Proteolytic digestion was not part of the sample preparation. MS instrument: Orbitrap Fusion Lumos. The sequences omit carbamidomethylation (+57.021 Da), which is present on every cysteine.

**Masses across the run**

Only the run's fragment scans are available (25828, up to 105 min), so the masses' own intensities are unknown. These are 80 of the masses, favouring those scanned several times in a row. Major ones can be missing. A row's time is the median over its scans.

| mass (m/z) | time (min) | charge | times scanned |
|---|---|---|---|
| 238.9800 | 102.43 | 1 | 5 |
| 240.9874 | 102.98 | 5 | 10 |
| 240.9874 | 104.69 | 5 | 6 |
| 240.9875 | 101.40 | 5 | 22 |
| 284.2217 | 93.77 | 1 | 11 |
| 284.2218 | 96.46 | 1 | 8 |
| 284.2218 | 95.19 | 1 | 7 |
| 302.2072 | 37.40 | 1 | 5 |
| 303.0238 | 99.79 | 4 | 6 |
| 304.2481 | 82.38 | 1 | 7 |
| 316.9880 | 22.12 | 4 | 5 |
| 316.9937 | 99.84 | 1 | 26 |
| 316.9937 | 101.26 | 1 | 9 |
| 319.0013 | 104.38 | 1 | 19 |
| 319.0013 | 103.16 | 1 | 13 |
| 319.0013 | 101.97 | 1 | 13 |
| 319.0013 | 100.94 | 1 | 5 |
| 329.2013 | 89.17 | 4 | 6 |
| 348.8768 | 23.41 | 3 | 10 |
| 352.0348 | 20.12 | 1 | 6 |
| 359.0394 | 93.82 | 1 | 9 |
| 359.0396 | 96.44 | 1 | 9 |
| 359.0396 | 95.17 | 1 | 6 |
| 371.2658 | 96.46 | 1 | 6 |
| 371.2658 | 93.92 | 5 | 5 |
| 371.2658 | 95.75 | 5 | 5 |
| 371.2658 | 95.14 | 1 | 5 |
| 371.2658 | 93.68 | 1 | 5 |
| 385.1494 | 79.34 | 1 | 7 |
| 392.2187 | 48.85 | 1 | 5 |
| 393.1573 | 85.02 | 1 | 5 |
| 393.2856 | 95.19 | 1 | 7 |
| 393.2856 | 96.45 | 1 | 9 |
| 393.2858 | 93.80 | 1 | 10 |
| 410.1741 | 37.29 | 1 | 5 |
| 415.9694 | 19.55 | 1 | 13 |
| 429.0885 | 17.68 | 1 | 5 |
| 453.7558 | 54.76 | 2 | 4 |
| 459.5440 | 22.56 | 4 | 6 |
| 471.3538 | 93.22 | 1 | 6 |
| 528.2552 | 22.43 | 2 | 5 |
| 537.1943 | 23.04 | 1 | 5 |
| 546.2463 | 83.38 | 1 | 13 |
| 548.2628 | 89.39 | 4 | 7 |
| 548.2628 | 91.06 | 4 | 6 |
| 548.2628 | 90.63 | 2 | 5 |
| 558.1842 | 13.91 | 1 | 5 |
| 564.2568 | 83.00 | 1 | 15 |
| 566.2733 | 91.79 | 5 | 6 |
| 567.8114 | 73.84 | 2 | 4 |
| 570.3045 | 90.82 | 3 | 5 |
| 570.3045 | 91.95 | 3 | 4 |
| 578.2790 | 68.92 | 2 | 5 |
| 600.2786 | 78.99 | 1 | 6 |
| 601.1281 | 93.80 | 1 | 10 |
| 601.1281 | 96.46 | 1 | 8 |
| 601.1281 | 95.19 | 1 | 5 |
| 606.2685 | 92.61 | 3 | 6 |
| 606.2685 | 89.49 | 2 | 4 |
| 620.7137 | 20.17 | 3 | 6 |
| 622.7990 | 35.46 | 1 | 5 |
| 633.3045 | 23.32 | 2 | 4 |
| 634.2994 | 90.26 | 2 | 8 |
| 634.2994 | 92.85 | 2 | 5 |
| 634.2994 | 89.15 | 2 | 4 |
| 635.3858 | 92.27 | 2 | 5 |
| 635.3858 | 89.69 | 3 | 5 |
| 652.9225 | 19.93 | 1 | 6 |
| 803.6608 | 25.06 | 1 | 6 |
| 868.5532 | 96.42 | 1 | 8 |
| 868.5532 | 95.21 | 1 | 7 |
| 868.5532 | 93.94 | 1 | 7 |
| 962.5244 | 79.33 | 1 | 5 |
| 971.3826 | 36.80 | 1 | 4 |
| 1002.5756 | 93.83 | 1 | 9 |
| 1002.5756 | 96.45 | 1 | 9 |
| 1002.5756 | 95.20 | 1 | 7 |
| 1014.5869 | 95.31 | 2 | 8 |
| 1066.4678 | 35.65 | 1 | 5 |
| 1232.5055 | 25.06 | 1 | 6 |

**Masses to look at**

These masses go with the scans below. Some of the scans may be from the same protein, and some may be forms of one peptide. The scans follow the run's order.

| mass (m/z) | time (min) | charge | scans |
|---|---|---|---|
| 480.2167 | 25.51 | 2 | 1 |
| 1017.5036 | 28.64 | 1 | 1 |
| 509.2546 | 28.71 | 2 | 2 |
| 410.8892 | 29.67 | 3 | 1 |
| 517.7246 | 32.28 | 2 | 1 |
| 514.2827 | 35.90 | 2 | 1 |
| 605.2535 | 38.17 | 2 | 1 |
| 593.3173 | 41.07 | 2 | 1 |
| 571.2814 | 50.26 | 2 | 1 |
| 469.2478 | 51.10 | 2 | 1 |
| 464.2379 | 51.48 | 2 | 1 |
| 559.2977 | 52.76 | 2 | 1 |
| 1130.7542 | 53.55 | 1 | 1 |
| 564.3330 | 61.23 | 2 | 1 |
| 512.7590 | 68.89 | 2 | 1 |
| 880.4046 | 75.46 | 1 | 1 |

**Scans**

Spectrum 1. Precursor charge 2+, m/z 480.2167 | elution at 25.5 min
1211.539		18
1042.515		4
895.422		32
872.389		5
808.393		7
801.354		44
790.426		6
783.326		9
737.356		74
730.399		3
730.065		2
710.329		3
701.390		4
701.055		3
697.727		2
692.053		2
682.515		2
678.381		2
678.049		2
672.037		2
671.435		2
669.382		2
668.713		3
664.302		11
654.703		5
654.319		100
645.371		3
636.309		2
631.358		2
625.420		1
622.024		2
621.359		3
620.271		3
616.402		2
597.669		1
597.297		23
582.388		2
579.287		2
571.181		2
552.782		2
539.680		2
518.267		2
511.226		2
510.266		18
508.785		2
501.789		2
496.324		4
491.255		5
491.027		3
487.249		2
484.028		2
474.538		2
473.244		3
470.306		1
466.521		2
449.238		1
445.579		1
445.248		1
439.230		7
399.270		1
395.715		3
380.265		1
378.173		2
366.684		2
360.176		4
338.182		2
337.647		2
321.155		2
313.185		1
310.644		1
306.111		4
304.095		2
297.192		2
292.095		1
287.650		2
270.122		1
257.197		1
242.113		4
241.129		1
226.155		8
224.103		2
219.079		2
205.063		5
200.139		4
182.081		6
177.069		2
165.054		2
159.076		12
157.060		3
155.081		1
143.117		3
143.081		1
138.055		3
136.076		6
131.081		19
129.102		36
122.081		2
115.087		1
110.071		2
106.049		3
Interpreted peaks:
ion	m/z
y1	182.081
y2	338.182
y3	439.230
y4	510.266
y5	597.297
y6	654.319
y7	801.354
y8	872.389
b2	159.076
b3	306.111
y2-NH3	321.155
y5-H2O	579.287
y6-H2O	636.309
y7-CH4SO	737.356
y8-CH4SO	808.393
b3-CH4SO	242.113
a2	131.081
int(M[Oxidation]G-CO)	177.069
int(M[Oxidation]G)	205.063
int(AM[Oxidation])	219.079
int(M[Oxidation]GS)	292.095
Imm-Y	136.076
Peptide call: SAM[Oxidation]GSATRY - high, 99%

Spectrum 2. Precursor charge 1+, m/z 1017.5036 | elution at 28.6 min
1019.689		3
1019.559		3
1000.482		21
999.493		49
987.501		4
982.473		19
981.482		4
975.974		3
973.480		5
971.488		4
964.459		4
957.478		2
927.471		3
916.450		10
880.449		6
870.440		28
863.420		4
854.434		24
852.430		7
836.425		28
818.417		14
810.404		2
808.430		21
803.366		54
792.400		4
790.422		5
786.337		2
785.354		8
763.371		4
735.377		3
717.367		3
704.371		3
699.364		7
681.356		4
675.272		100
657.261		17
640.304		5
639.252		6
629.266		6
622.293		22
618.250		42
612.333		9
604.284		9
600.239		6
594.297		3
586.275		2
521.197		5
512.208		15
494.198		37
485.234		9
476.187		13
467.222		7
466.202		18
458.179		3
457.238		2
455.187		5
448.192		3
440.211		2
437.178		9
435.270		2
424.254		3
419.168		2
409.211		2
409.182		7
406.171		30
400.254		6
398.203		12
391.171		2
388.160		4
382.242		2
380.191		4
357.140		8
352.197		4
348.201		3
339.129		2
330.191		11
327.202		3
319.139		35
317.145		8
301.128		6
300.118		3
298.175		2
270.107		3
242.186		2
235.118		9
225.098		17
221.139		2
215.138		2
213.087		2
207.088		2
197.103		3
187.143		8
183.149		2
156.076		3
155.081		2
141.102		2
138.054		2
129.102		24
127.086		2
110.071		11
Interpreted peaks:
ion	m/z
y2	319.139
y3	406.171
y4	521.197
y5	618.250
y6	675.272
y7	803.366
y8	916.450
b2	215.138
b4	400.254
b6	612.333
b7	699.364
b8	836.425
y2-H2O	301.128
y3-H2O	388.160
y5-H2O	600.239
y6-H2O	657.261
y7-H2O	785.354
y7-NH3	786.337
b4-H2O	382.242
b7-H2O	681.356
b8-H2O	818.417
a2	187.143
a8	808.430
precursor-H2O	999.493
int(GP-CO)	127.086
int(GP)	155.081
int(SH-CO)	197.103
int(SH-H2O)	207.088
int(PD)	213.087
int(SH)	225.098
int(LK)	242.186
int(GPD)	270.107
int(PDS)	300.118
int(GPDS)	357.140
int(KGPD)	398.203
int(PDSH)	437.178
Imm-H	110.071
Peptide call: TLKGPDSHY - high, 99%

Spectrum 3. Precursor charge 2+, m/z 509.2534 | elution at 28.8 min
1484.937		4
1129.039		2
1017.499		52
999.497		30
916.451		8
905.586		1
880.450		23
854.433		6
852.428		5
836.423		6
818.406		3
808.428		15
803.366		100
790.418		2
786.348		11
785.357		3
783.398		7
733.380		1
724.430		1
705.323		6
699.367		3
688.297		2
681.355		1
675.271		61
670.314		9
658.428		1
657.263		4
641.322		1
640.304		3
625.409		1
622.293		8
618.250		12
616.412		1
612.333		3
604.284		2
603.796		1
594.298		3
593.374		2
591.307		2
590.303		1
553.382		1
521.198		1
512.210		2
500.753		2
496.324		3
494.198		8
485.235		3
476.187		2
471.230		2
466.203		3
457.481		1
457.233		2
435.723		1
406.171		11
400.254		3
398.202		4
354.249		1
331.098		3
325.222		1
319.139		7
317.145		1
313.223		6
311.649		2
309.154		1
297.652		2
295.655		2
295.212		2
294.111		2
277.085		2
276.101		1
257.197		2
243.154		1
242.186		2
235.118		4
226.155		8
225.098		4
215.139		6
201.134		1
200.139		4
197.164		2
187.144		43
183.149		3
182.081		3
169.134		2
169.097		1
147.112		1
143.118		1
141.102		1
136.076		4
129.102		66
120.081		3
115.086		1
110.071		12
Same neutral mass as scan 2, at another charge and at about the same time. Shared peaks include scan 2's b8, y2, y3, y4, y5, y6, y7 and y8.
Interpreted peaks:
ion	m/z
y1	182.081
y2	319.139
y3	406.171
y4	521.198
y5	618.250
y6	675.271
y7	803.366
y8	916.451
b2	215.139
b4	400.254
b6	612.333
b7	699.367
b8	836.423
y6-H2O	657.263
y7-H2O	785.357
b3-H2O	325.222
b7-H2O	681.355
b8-H2O	818.406
a2	187.144
a8	808.428
precursor	1017.499
int(SH)	225.098
int(LK)	242.186
int(KGPD)	398.202
Imm-H	110.071
Imm-Y	136.076
Peptide call: TLKGPDSHY - high, 99%

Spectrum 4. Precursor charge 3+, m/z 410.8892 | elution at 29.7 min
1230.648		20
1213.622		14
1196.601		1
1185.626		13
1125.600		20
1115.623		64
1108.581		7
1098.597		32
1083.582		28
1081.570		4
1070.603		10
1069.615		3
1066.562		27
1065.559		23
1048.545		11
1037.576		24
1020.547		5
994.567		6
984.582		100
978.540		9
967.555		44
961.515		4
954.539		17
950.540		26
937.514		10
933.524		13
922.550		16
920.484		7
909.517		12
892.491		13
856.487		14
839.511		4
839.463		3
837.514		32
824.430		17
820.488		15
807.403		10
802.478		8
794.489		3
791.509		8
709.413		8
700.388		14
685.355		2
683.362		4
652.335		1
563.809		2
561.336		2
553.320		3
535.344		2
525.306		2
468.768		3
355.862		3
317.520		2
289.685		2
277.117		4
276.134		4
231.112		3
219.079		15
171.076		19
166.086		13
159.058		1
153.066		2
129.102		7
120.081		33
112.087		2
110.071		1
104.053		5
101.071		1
Interpreted peaks:
ion	m/z
y1	166.086
y5	700.388
y6	856.487
y7	984.582
y8	1115.623
b6	824.430
b7	937.514
y2-H2O	276.134
y2-NH3	277.117
y5-NH3	683.362
y6-NH3	839.463
y7-NH3	967.555
y8-NH3	1098.597
b6-NH3	807.403
b7-NH3	920.484
b8-NH3	1048.545
a2	219.079
a7	909.517
precursor	1230.648
Imm-Q	101.071
Imm-M	104.053
Imm-H	110.071
Imm-R-NH3	112.087
Imm-F	120.081
Peptide call: DMKRHRIQF - high, 99%

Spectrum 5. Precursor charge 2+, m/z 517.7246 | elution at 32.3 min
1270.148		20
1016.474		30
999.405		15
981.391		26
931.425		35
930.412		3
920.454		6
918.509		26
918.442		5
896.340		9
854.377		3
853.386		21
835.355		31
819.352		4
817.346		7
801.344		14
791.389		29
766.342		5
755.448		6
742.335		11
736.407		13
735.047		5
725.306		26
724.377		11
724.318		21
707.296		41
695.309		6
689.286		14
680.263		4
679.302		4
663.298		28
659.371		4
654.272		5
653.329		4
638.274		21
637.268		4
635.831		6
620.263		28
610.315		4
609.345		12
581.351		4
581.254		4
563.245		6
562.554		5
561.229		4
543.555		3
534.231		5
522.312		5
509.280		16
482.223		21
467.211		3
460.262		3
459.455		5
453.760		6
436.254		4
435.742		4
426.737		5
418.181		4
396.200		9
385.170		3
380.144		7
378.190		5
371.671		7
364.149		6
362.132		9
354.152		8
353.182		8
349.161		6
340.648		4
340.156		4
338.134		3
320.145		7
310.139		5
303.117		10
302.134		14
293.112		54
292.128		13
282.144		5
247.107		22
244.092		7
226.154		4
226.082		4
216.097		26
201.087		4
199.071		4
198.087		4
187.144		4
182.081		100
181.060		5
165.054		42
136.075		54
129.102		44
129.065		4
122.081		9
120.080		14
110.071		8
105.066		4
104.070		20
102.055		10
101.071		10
Interpreted peaks: no assignments
Peptide call: none found

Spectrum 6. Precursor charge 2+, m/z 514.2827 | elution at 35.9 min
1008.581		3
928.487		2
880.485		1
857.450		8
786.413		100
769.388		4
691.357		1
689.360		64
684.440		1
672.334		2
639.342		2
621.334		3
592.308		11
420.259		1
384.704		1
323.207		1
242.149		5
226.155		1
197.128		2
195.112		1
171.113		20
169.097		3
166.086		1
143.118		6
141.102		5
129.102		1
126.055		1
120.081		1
Interpreted peaks:
ion	m/z
y1	166.086
y5	592.308
y6	689.360
y7	786.413
y8	857.450
y9	928.487
b2	171.113
b3	242.149
y6-NH3	672.334
y7-NH3	769.388
y7-H2O++	384.704
a2	143.118
int(AP-CO)	141.102
int(AP)	169.097
int(PP)	195.112
int(PK)	226.155
int(PPK)	323.207
int(PPPK)	420.259
int(PPPKNS)	621.334
Imm-F	120.081
Peptide call: VAAPPPKNSF - high, 99%

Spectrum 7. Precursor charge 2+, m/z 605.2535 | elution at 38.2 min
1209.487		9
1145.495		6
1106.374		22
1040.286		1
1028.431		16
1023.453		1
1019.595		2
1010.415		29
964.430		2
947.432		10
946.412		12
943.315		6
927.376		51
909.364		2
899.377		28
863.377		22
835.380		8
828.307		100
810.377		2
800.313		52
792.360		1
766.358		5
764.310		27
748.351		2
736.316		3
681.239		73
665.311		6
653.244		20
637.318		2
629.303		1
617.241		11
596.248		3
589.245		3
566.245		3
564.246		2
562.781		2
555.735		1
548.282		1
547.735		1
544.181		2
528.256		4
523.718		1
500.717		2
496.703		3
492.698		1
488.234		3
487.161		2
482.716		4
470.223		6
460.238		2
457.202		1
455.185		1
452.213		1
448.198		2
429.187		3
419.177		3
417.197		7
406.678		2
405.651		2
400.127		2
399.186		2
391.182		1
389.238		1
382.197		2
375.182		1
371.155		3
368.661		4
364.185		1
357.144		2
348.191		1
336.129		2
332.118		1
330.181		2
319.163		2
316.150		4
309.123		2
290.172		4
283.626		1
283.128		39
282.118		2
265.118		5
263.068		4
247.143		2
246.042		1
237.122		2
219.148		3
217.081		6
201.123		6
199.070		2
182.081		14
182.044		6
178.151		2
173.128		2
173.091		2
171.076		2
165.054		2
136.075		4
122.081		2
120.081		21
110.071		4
Interpreted peaks:
ion	m/z
y1	182.081
y2	283.128
y3	382.197
y7	810.377
y8	947.432
y9++	547.735
b2	263.068
b3	400.127
b4	487.161
b5	544.181
b6	681.239
b7	828.307
b8	927.376
b9	1028.431
y2-H2O	265.118
y3-H2O	364.185
y7-H2O	792.360
b2-CH4SO	199.070
b3-CH4SO	336.129
b6-CH4SO	617.241
b6-H2O++	332.118
b7-CH4SO	764.310
b7-H2O++	405.651
b8-CH4SO	863.377
b8-H2O	909.364
b8-H2O++	455.185
b9-CH4SO	964.430
b9-H2O	1010.415
a6	653.244
a7	800.313
a8	899.377
precursor-H2O++	596.248
int(VT-CO)	173.128
int(VT)	201.123
int(FV-CO)	219.148
int(FV)	247.143
int(HSG)	282.118
int(FVT-H2O)	330.181
int(FVT)	348.191
int(HSGH)	419.177
int(SGHF)	429.187
Imm-H	110.071
Imm-F	120.081
Imm-Y	136.075
Peptide call: DM[Oxidation]HSGHFVTY - high, 99%

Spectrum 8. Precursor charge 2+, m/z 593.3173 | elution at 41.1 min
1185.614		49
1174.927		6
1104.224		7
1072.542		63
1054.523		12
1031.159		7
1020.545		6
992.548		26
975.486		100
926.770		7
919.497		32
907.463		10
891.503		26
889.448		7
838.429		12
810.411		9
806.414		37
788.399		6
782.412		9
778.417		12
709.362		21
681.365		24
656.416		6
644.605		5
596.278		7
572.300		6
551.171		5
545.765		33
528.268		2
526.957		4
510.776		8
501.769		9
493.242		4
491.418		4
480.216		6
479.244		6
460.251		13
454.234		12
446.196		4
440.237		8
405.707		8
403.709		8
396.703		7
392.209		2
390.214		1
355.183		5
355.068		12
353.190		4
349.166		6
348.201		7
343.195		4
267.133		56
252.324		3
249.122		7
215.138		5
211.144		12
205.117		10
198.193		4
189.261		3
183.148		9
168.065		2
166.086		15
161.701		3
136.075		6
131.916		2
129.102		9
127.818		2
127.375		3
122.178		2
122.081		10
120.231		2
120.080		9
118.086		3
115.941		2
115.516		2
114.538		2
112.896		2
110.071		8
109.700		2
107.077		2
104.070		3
Interpreted peaks:
ion	m/z
y1	166.086
y2	267.133
y7	838.429
y8	975.486
y9	1072.542
b2	211.144
b3	348.201
b7	806.414
b7++	403.709
b8	919.497
b8++	460.251
b9	1020.545
b9++	510.776
y2-H2O	249.122
y8-H2O++	479.244
y9-H2O	1054.523
b7-H2O	788.399
b9-H2O++	501.769
a2	183.148
a7	778.417
a8	891.503
a9	992.548
int(IT)	215.138
int(HSK)	353.190
Imm-H	110.071
Imm-F	120.080
Peptide call: LPHSKNEITF - high, 99%

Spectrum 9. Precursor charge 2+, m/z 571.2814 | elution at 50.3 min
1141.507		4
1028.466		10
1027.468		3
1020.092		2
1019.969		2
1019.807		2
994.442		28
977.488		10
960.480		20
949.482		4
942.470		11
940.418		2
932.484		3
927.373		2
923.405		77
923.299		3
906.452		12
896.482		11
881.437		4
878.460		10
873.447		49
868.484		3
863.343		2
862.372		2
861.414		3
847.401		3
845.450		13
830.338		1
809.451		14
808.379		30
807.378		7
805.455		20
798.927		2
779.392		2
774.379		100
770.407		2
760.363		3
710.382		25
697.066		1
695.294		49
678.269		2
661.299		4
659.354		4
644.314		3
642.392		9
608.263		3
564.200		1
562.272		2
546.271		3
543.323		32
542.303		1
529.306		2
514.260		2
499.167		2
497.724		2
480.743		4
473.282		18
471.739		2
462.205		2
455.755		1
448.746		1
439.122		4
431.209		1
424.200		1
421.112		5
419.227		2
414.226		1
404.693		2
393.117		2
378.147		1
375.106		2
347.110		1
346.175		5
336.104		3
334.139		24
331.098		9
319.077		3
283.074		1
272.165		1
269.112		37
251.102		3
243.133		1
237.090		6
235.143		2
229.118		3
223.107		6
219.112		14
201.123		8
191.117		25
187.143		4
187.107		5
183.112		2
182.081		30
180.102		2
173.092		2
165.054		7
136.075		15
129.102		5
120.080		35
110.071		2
Interpreted peaks:
ion	m/z
y1	182.081
y2	269.112
y7	881.437
y8	1028.466
b4	546.271
b5	659.354
b6	774.379
b7	873.447
b8	960.480
b8++	480.743
y2-H2O	251.102
b6-CH4SO	710.382
b7-CH4SO	809.451
b8-CH4SO	896.482
b8-H2O	942.470
b8-H2O++	471.739
a7	845.450
a8	932.484
precursor-H2O++	562.272
int(RELD)	514.260
Imm-Y	136.075
Peptide call: IM[Oxidation]RELDVSY - high, 99%

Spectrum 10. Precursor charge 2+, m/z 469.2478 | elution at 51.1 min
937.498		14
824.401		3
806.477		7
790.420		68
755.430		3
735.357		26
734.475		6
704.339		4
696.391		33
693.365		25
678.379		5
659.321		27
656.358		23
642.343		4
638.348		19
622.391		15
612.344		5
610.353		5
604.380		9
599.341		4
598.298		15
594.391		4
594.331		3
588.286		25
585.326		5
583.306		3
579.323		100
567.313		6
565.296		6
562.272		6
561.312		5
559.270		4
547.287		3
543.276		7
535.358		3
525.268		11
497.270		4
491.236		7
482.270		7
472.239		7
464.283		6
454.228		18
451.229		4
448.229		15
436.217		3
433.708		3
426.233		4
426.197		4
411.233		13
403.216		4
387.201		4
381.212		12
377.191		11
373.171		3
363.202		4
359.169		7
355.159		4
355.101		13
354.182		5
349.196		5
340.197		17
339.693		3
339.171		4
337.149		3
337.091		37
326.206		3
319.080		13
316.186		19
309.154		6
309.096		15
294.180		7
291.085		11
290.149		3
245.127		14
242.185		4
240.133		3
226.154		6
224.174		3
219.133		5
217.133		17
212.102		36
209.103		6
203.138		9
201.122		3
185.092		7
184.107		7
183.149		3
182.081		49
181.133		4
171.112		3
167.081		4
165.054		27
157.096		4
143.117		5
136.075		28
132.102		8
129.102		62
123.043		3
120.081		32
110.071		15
Interpreted peaks:
ion	m/z
y1	132.102
y2	203.138
y3	340.197
y4	411.233
y5	482.270
y6	579.323
y7	693.365
y8	790.420
b2	245.127
b3	359.169
b6	598.298
b7	735.357
y8-NH3++	387.201
a2	217.133
int(PAA)	240.133
int(PNP)	309.154
int(PAAH)	377.191
int(PAAHA)	448.229
int(PNPAA)	451.229
int(PNPAAH)	588.286
Imm-H	110.071
Imm-F	120.081
Peptide call: FPNPAAHAL - high, 99%

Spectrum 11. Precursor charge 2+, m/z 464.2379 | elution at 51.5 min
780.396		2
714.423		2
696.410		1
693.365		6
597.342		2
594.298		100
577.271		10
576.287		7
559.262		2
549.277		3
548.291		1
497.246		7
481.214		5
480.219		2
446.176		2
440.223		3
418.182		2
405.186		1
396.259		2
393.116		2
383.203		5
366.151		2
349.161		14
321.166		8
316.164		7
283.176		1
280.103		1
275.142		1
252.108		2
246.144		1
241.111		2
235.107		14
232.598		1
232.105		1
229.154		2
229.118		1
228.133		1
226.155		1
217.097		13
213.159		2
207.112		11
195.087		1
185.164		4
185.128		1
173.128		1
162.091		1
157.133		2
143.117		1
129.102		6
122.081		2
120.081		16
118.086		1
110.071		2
Interpreted peaks:
ion	m/z
y2	246.144
y3	383.203
y4	440.223
y5	497.246
y6	594.298
y7	693.365
y8	780.396
b2	235.107
y2-H2O	228.133
y2-NH3	229.118
y5-NH3	480.219
y6-NH3	577.271
b2-H2O	217.097
b3-H2O	316.164
a2	207.112
int(GH)	195.087
int(HN)	252.108
int(PGGH)	349.161
int(GGHN)	366.151
Imm-H	110.071
Imm-F	120.081
Peptide call: FSVPGGHNL - high, 99%

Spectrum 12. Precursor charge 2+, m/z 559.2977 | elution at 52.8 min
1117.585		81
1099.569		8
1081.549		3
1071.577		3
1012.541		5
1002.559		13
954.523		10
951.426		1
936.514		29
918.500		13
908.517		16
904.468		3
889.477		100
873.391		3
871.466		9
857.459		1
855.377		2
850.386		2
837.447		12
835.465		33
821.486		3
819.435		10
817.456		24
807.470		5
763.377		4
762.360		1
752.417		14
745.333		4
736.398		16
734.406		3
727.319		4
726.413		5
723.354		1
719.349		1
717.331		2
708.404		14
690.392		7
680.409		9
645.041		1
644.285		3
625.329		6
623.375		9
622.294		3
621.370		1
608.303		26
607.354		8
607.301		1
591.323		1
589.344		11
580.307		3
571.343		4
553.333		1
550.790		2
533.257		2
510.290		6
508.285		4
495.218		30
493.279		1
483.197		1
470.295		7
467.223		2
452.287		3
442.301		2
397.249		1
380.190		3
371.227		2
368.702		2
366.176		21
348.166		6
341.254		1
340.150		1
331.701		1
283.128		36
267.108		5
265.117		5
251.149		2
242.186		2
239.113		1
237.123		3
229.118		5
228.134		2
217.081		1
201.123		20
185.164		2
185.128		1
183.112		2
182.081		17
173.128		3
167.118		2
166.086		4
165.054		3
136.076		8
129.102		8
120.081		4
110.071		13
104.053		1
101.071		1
Interpreted peaks:
ion	m/z
y1	182.081
y2	283.128
y4	510.290
y5	623.375
y6	752.417
y7	889.477
y8	1002.559
b2	229.118
b3	366.176
b4	495.218
b5	608.303
b6	736.398
b6++	368.702
b7	835.465
b8	936.514
y2-H2O	265.117
y6-H2O	734.406
y7-H2O	871.466
b3-H2O	348.166
b7-H2O	817.456
b8-H2O	918.500
a2	201.123
a4	467.223
a5	580.307
a6	708.404
a7	807.470
a8	908.517
precursor	1117.585
int(HE-CO)	239.113
int(LK)	242.186
int(LH)	251.149
int(HE)	267.108
int(LKV)	341.254
int(ELK)	371.227
int(LHE)	380.190
int(LKVT)	442.301
int(ELKV)	470.295
int(LHEL)	493.279
int(HELK)	508.285
Imm-H	110.071
Imm-Y	136.076
Peptide call: DLHELKVTY - high, 99%

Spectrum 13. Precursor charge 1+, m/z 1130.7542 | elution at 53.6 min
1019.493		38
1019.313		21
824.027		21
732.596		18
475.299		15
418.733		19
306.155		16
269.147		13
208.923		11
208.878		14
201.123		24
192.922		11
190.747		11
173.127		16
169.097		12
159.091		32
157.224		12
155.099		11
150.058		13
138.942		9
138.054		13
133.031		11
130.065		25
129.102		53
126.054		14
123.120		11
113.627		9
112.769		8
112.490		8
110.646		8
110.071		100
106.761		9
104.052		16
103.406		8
Interpreted peaks:
ion	m/z
y1	150.058
y2	306.155
Imm-M	104.052
Peptide call: KKAKKLKRM - medium, 65%

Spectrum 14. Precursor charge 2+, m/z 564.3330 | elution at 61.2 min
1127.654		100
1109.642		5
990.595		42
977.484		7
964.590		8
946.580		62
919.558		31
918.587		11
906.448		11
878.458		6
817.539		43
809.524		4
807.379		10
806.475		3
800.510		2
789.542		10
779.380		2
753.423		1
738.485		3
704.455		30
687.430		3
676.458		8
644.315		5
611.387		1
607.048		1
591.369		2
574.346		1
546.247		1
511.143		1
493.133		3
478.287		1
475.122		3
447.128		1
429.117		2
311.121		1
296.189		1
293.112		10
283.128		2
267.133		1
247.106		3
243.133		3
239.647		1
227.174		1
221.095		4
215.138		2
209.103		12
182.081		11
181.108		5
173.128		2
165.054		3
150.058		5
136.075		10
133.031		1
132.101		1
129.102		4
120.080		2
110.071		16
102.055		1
Interpreted peaks:
ion	m/z
y1	182.081
y2	311.121
y6	806.475
y7	919.558
y8	990.595
b2	209.103
b4	478.287
b4++	239.647
b5	591.369
b5++	296.189
b6	704.455
b7	817.539
b8	946.580
y2-H2O	293.112
b5-NH3	574.346
b6-NH3	687.430
b7-NH3	800.510
a2	181.108
a6	676.458
a7	789.542
a8	918.587
precursor	1127.654
int(LE-CO)	215.138
int(LL)	227.174
int(LE)	243.133
Imm-E	102.055
Imm-H	110.071
Imm-Y	136.075
Peptide call: HAIRLLLEY - high, 99%

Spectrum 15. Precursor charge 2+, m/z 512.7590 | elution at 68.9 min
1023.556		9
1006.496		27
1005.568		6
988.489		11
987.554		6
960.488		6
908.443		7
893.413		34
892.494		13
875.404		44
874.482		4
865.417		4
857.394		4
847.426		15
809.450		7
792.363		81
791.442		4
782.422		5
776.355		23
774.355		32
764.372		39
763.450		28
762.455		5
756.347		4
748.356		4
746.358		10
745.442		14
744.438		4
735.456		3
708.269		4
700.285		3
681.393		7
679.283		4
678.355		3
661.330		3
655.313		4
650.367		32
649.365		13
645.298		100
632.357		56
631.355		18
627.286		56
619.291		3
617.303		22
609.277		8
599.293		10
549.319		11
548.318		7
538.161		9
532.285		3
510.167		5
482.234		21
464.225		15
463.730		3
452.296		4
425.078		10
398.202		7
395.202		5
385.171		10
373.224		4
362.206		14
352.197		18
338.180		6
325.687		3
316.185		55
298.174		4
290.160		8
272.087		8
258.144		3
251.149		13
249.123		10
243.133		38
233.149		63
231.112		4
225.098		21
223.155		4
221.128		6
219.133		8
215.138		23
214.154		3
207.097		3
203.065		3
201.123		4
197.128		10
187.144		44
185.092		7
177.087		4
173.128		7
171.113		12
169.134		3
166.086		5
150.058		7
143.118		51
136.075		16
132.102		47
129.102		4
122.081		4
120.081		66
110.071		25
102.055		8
Interpreted peaks:
ion	m/z
y1	132.102
y2	233.149
b2	225.098
b3	338.180
b4	395.202
b5	482.234
b6	645.298
b7	792.363
b8	893.413
y2-H2O	215.138
y3-H2O	362.206
b5-H2O	464.225
b6-H2O	627.286
b7-H2O	774.355
b8-H2O	875.404
a6	617.303
a7	764.372
a8	865.417
int(IG-CO)	143.118
int(IG)	171.113
int(SI-CO)	173.128
int(SI)	201.123
int(FT-CO)	221.128
int(FT-H2O)	231.112
int(FT)	249.123
int(SIG)	258.144
Imm-H	110.071
Imm-F	120.081
Imm-Y	136.075
Peptide call: HSIGSYFTL - high, 99%

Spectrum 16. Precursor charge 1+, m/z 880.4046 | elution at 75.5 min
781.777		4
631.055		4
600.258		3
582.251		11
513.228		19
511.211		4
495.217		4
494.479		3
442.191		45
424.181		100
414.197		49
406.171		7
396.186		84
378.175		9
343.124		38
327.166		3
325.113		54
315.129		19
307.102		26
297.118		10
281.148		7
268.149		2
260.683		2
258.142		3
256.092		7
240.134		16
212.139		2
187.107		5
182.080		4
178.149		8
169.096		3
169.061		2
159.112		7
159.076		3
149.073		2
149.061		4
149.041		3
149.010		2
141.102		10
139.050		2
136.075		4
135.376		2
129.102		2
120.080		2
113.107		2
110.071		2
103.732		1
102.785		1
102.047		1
Interpreted peaks:
ion	m/z
y1	182.080
y2	281.148
b2	169.061
b3	256.092
b4	343.124
b5	442.191
b6	513.228
b7	600.258
b4-H2O	325.113
b5-H2O	424.181
b6-H2O	495.217
b7-H2O	582.251
a4	315.129
a5	414.197
int(AS)	159.076
int(SV-CO)	159.112
int(SV-H2O)	169.096
int(SV)	187.107
int(SVA-H2O)	240.134
int(SVA)	258.142
Imm-Y	136.075
Peptide call: [Gln->pyro-Glu]-QGSSVASVY - high, 99%

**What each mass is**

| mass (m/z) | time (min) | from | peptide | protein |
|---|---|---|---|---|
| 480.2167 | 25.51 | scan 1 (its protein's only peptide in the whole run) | SAM[Oxidation]GSATRY | RUNX1 (rests on one peptide) |
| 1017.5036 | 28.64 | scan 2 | TLKGPDSHY | BTBD1 (or a close relative) |
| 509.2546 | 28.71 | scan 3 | TLKGPDSHY | BTBD1 (or a close relative) |
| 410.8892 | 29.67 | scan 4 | DMKRHRIQF | TOP2A |
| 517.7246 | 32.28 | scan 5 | unlabelled | - |
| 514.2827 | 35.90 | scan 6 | VAAPPPKNSF | INPPL1 |
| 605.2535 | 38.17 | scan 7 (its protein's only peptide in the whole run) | DM[Oxidation]HSGHFVTY | USP30 (rests on one peptide) |
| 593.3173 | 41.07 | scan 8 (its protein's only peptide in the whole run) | LPHSKNEITF | CASP8AP2 (rests on one peptide) |
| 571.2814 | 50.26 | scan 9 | IM[Oxidation]RELDVSY | STT3A |
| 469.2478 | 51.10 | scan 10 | FPNPAAHAL | MED23 |
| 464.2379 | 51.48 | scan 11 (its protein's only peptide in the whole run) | FSVPGGHNL | GBP4 (rests on one peptide) |
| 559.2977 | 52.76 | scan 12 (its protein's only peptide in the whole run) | DLHELKVTY | SLITRK5 (rests on one peptide) |
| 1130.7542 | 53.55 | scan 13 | KKAKKLKRM (uncertain) | PARN, if the peptide is right |
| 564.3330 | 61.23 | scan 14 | HAIRLLLEY | GSTM5 (or a close relative) |
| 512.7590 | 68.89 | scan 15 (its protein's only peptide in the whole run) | HSIGSYFTL | LDAH (rests on one peptide) |
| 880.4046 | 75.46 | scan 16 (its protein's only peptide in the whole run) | [Gln->pyro-Glu]-QGSSVASVY | PON2 (rests on one peptide) |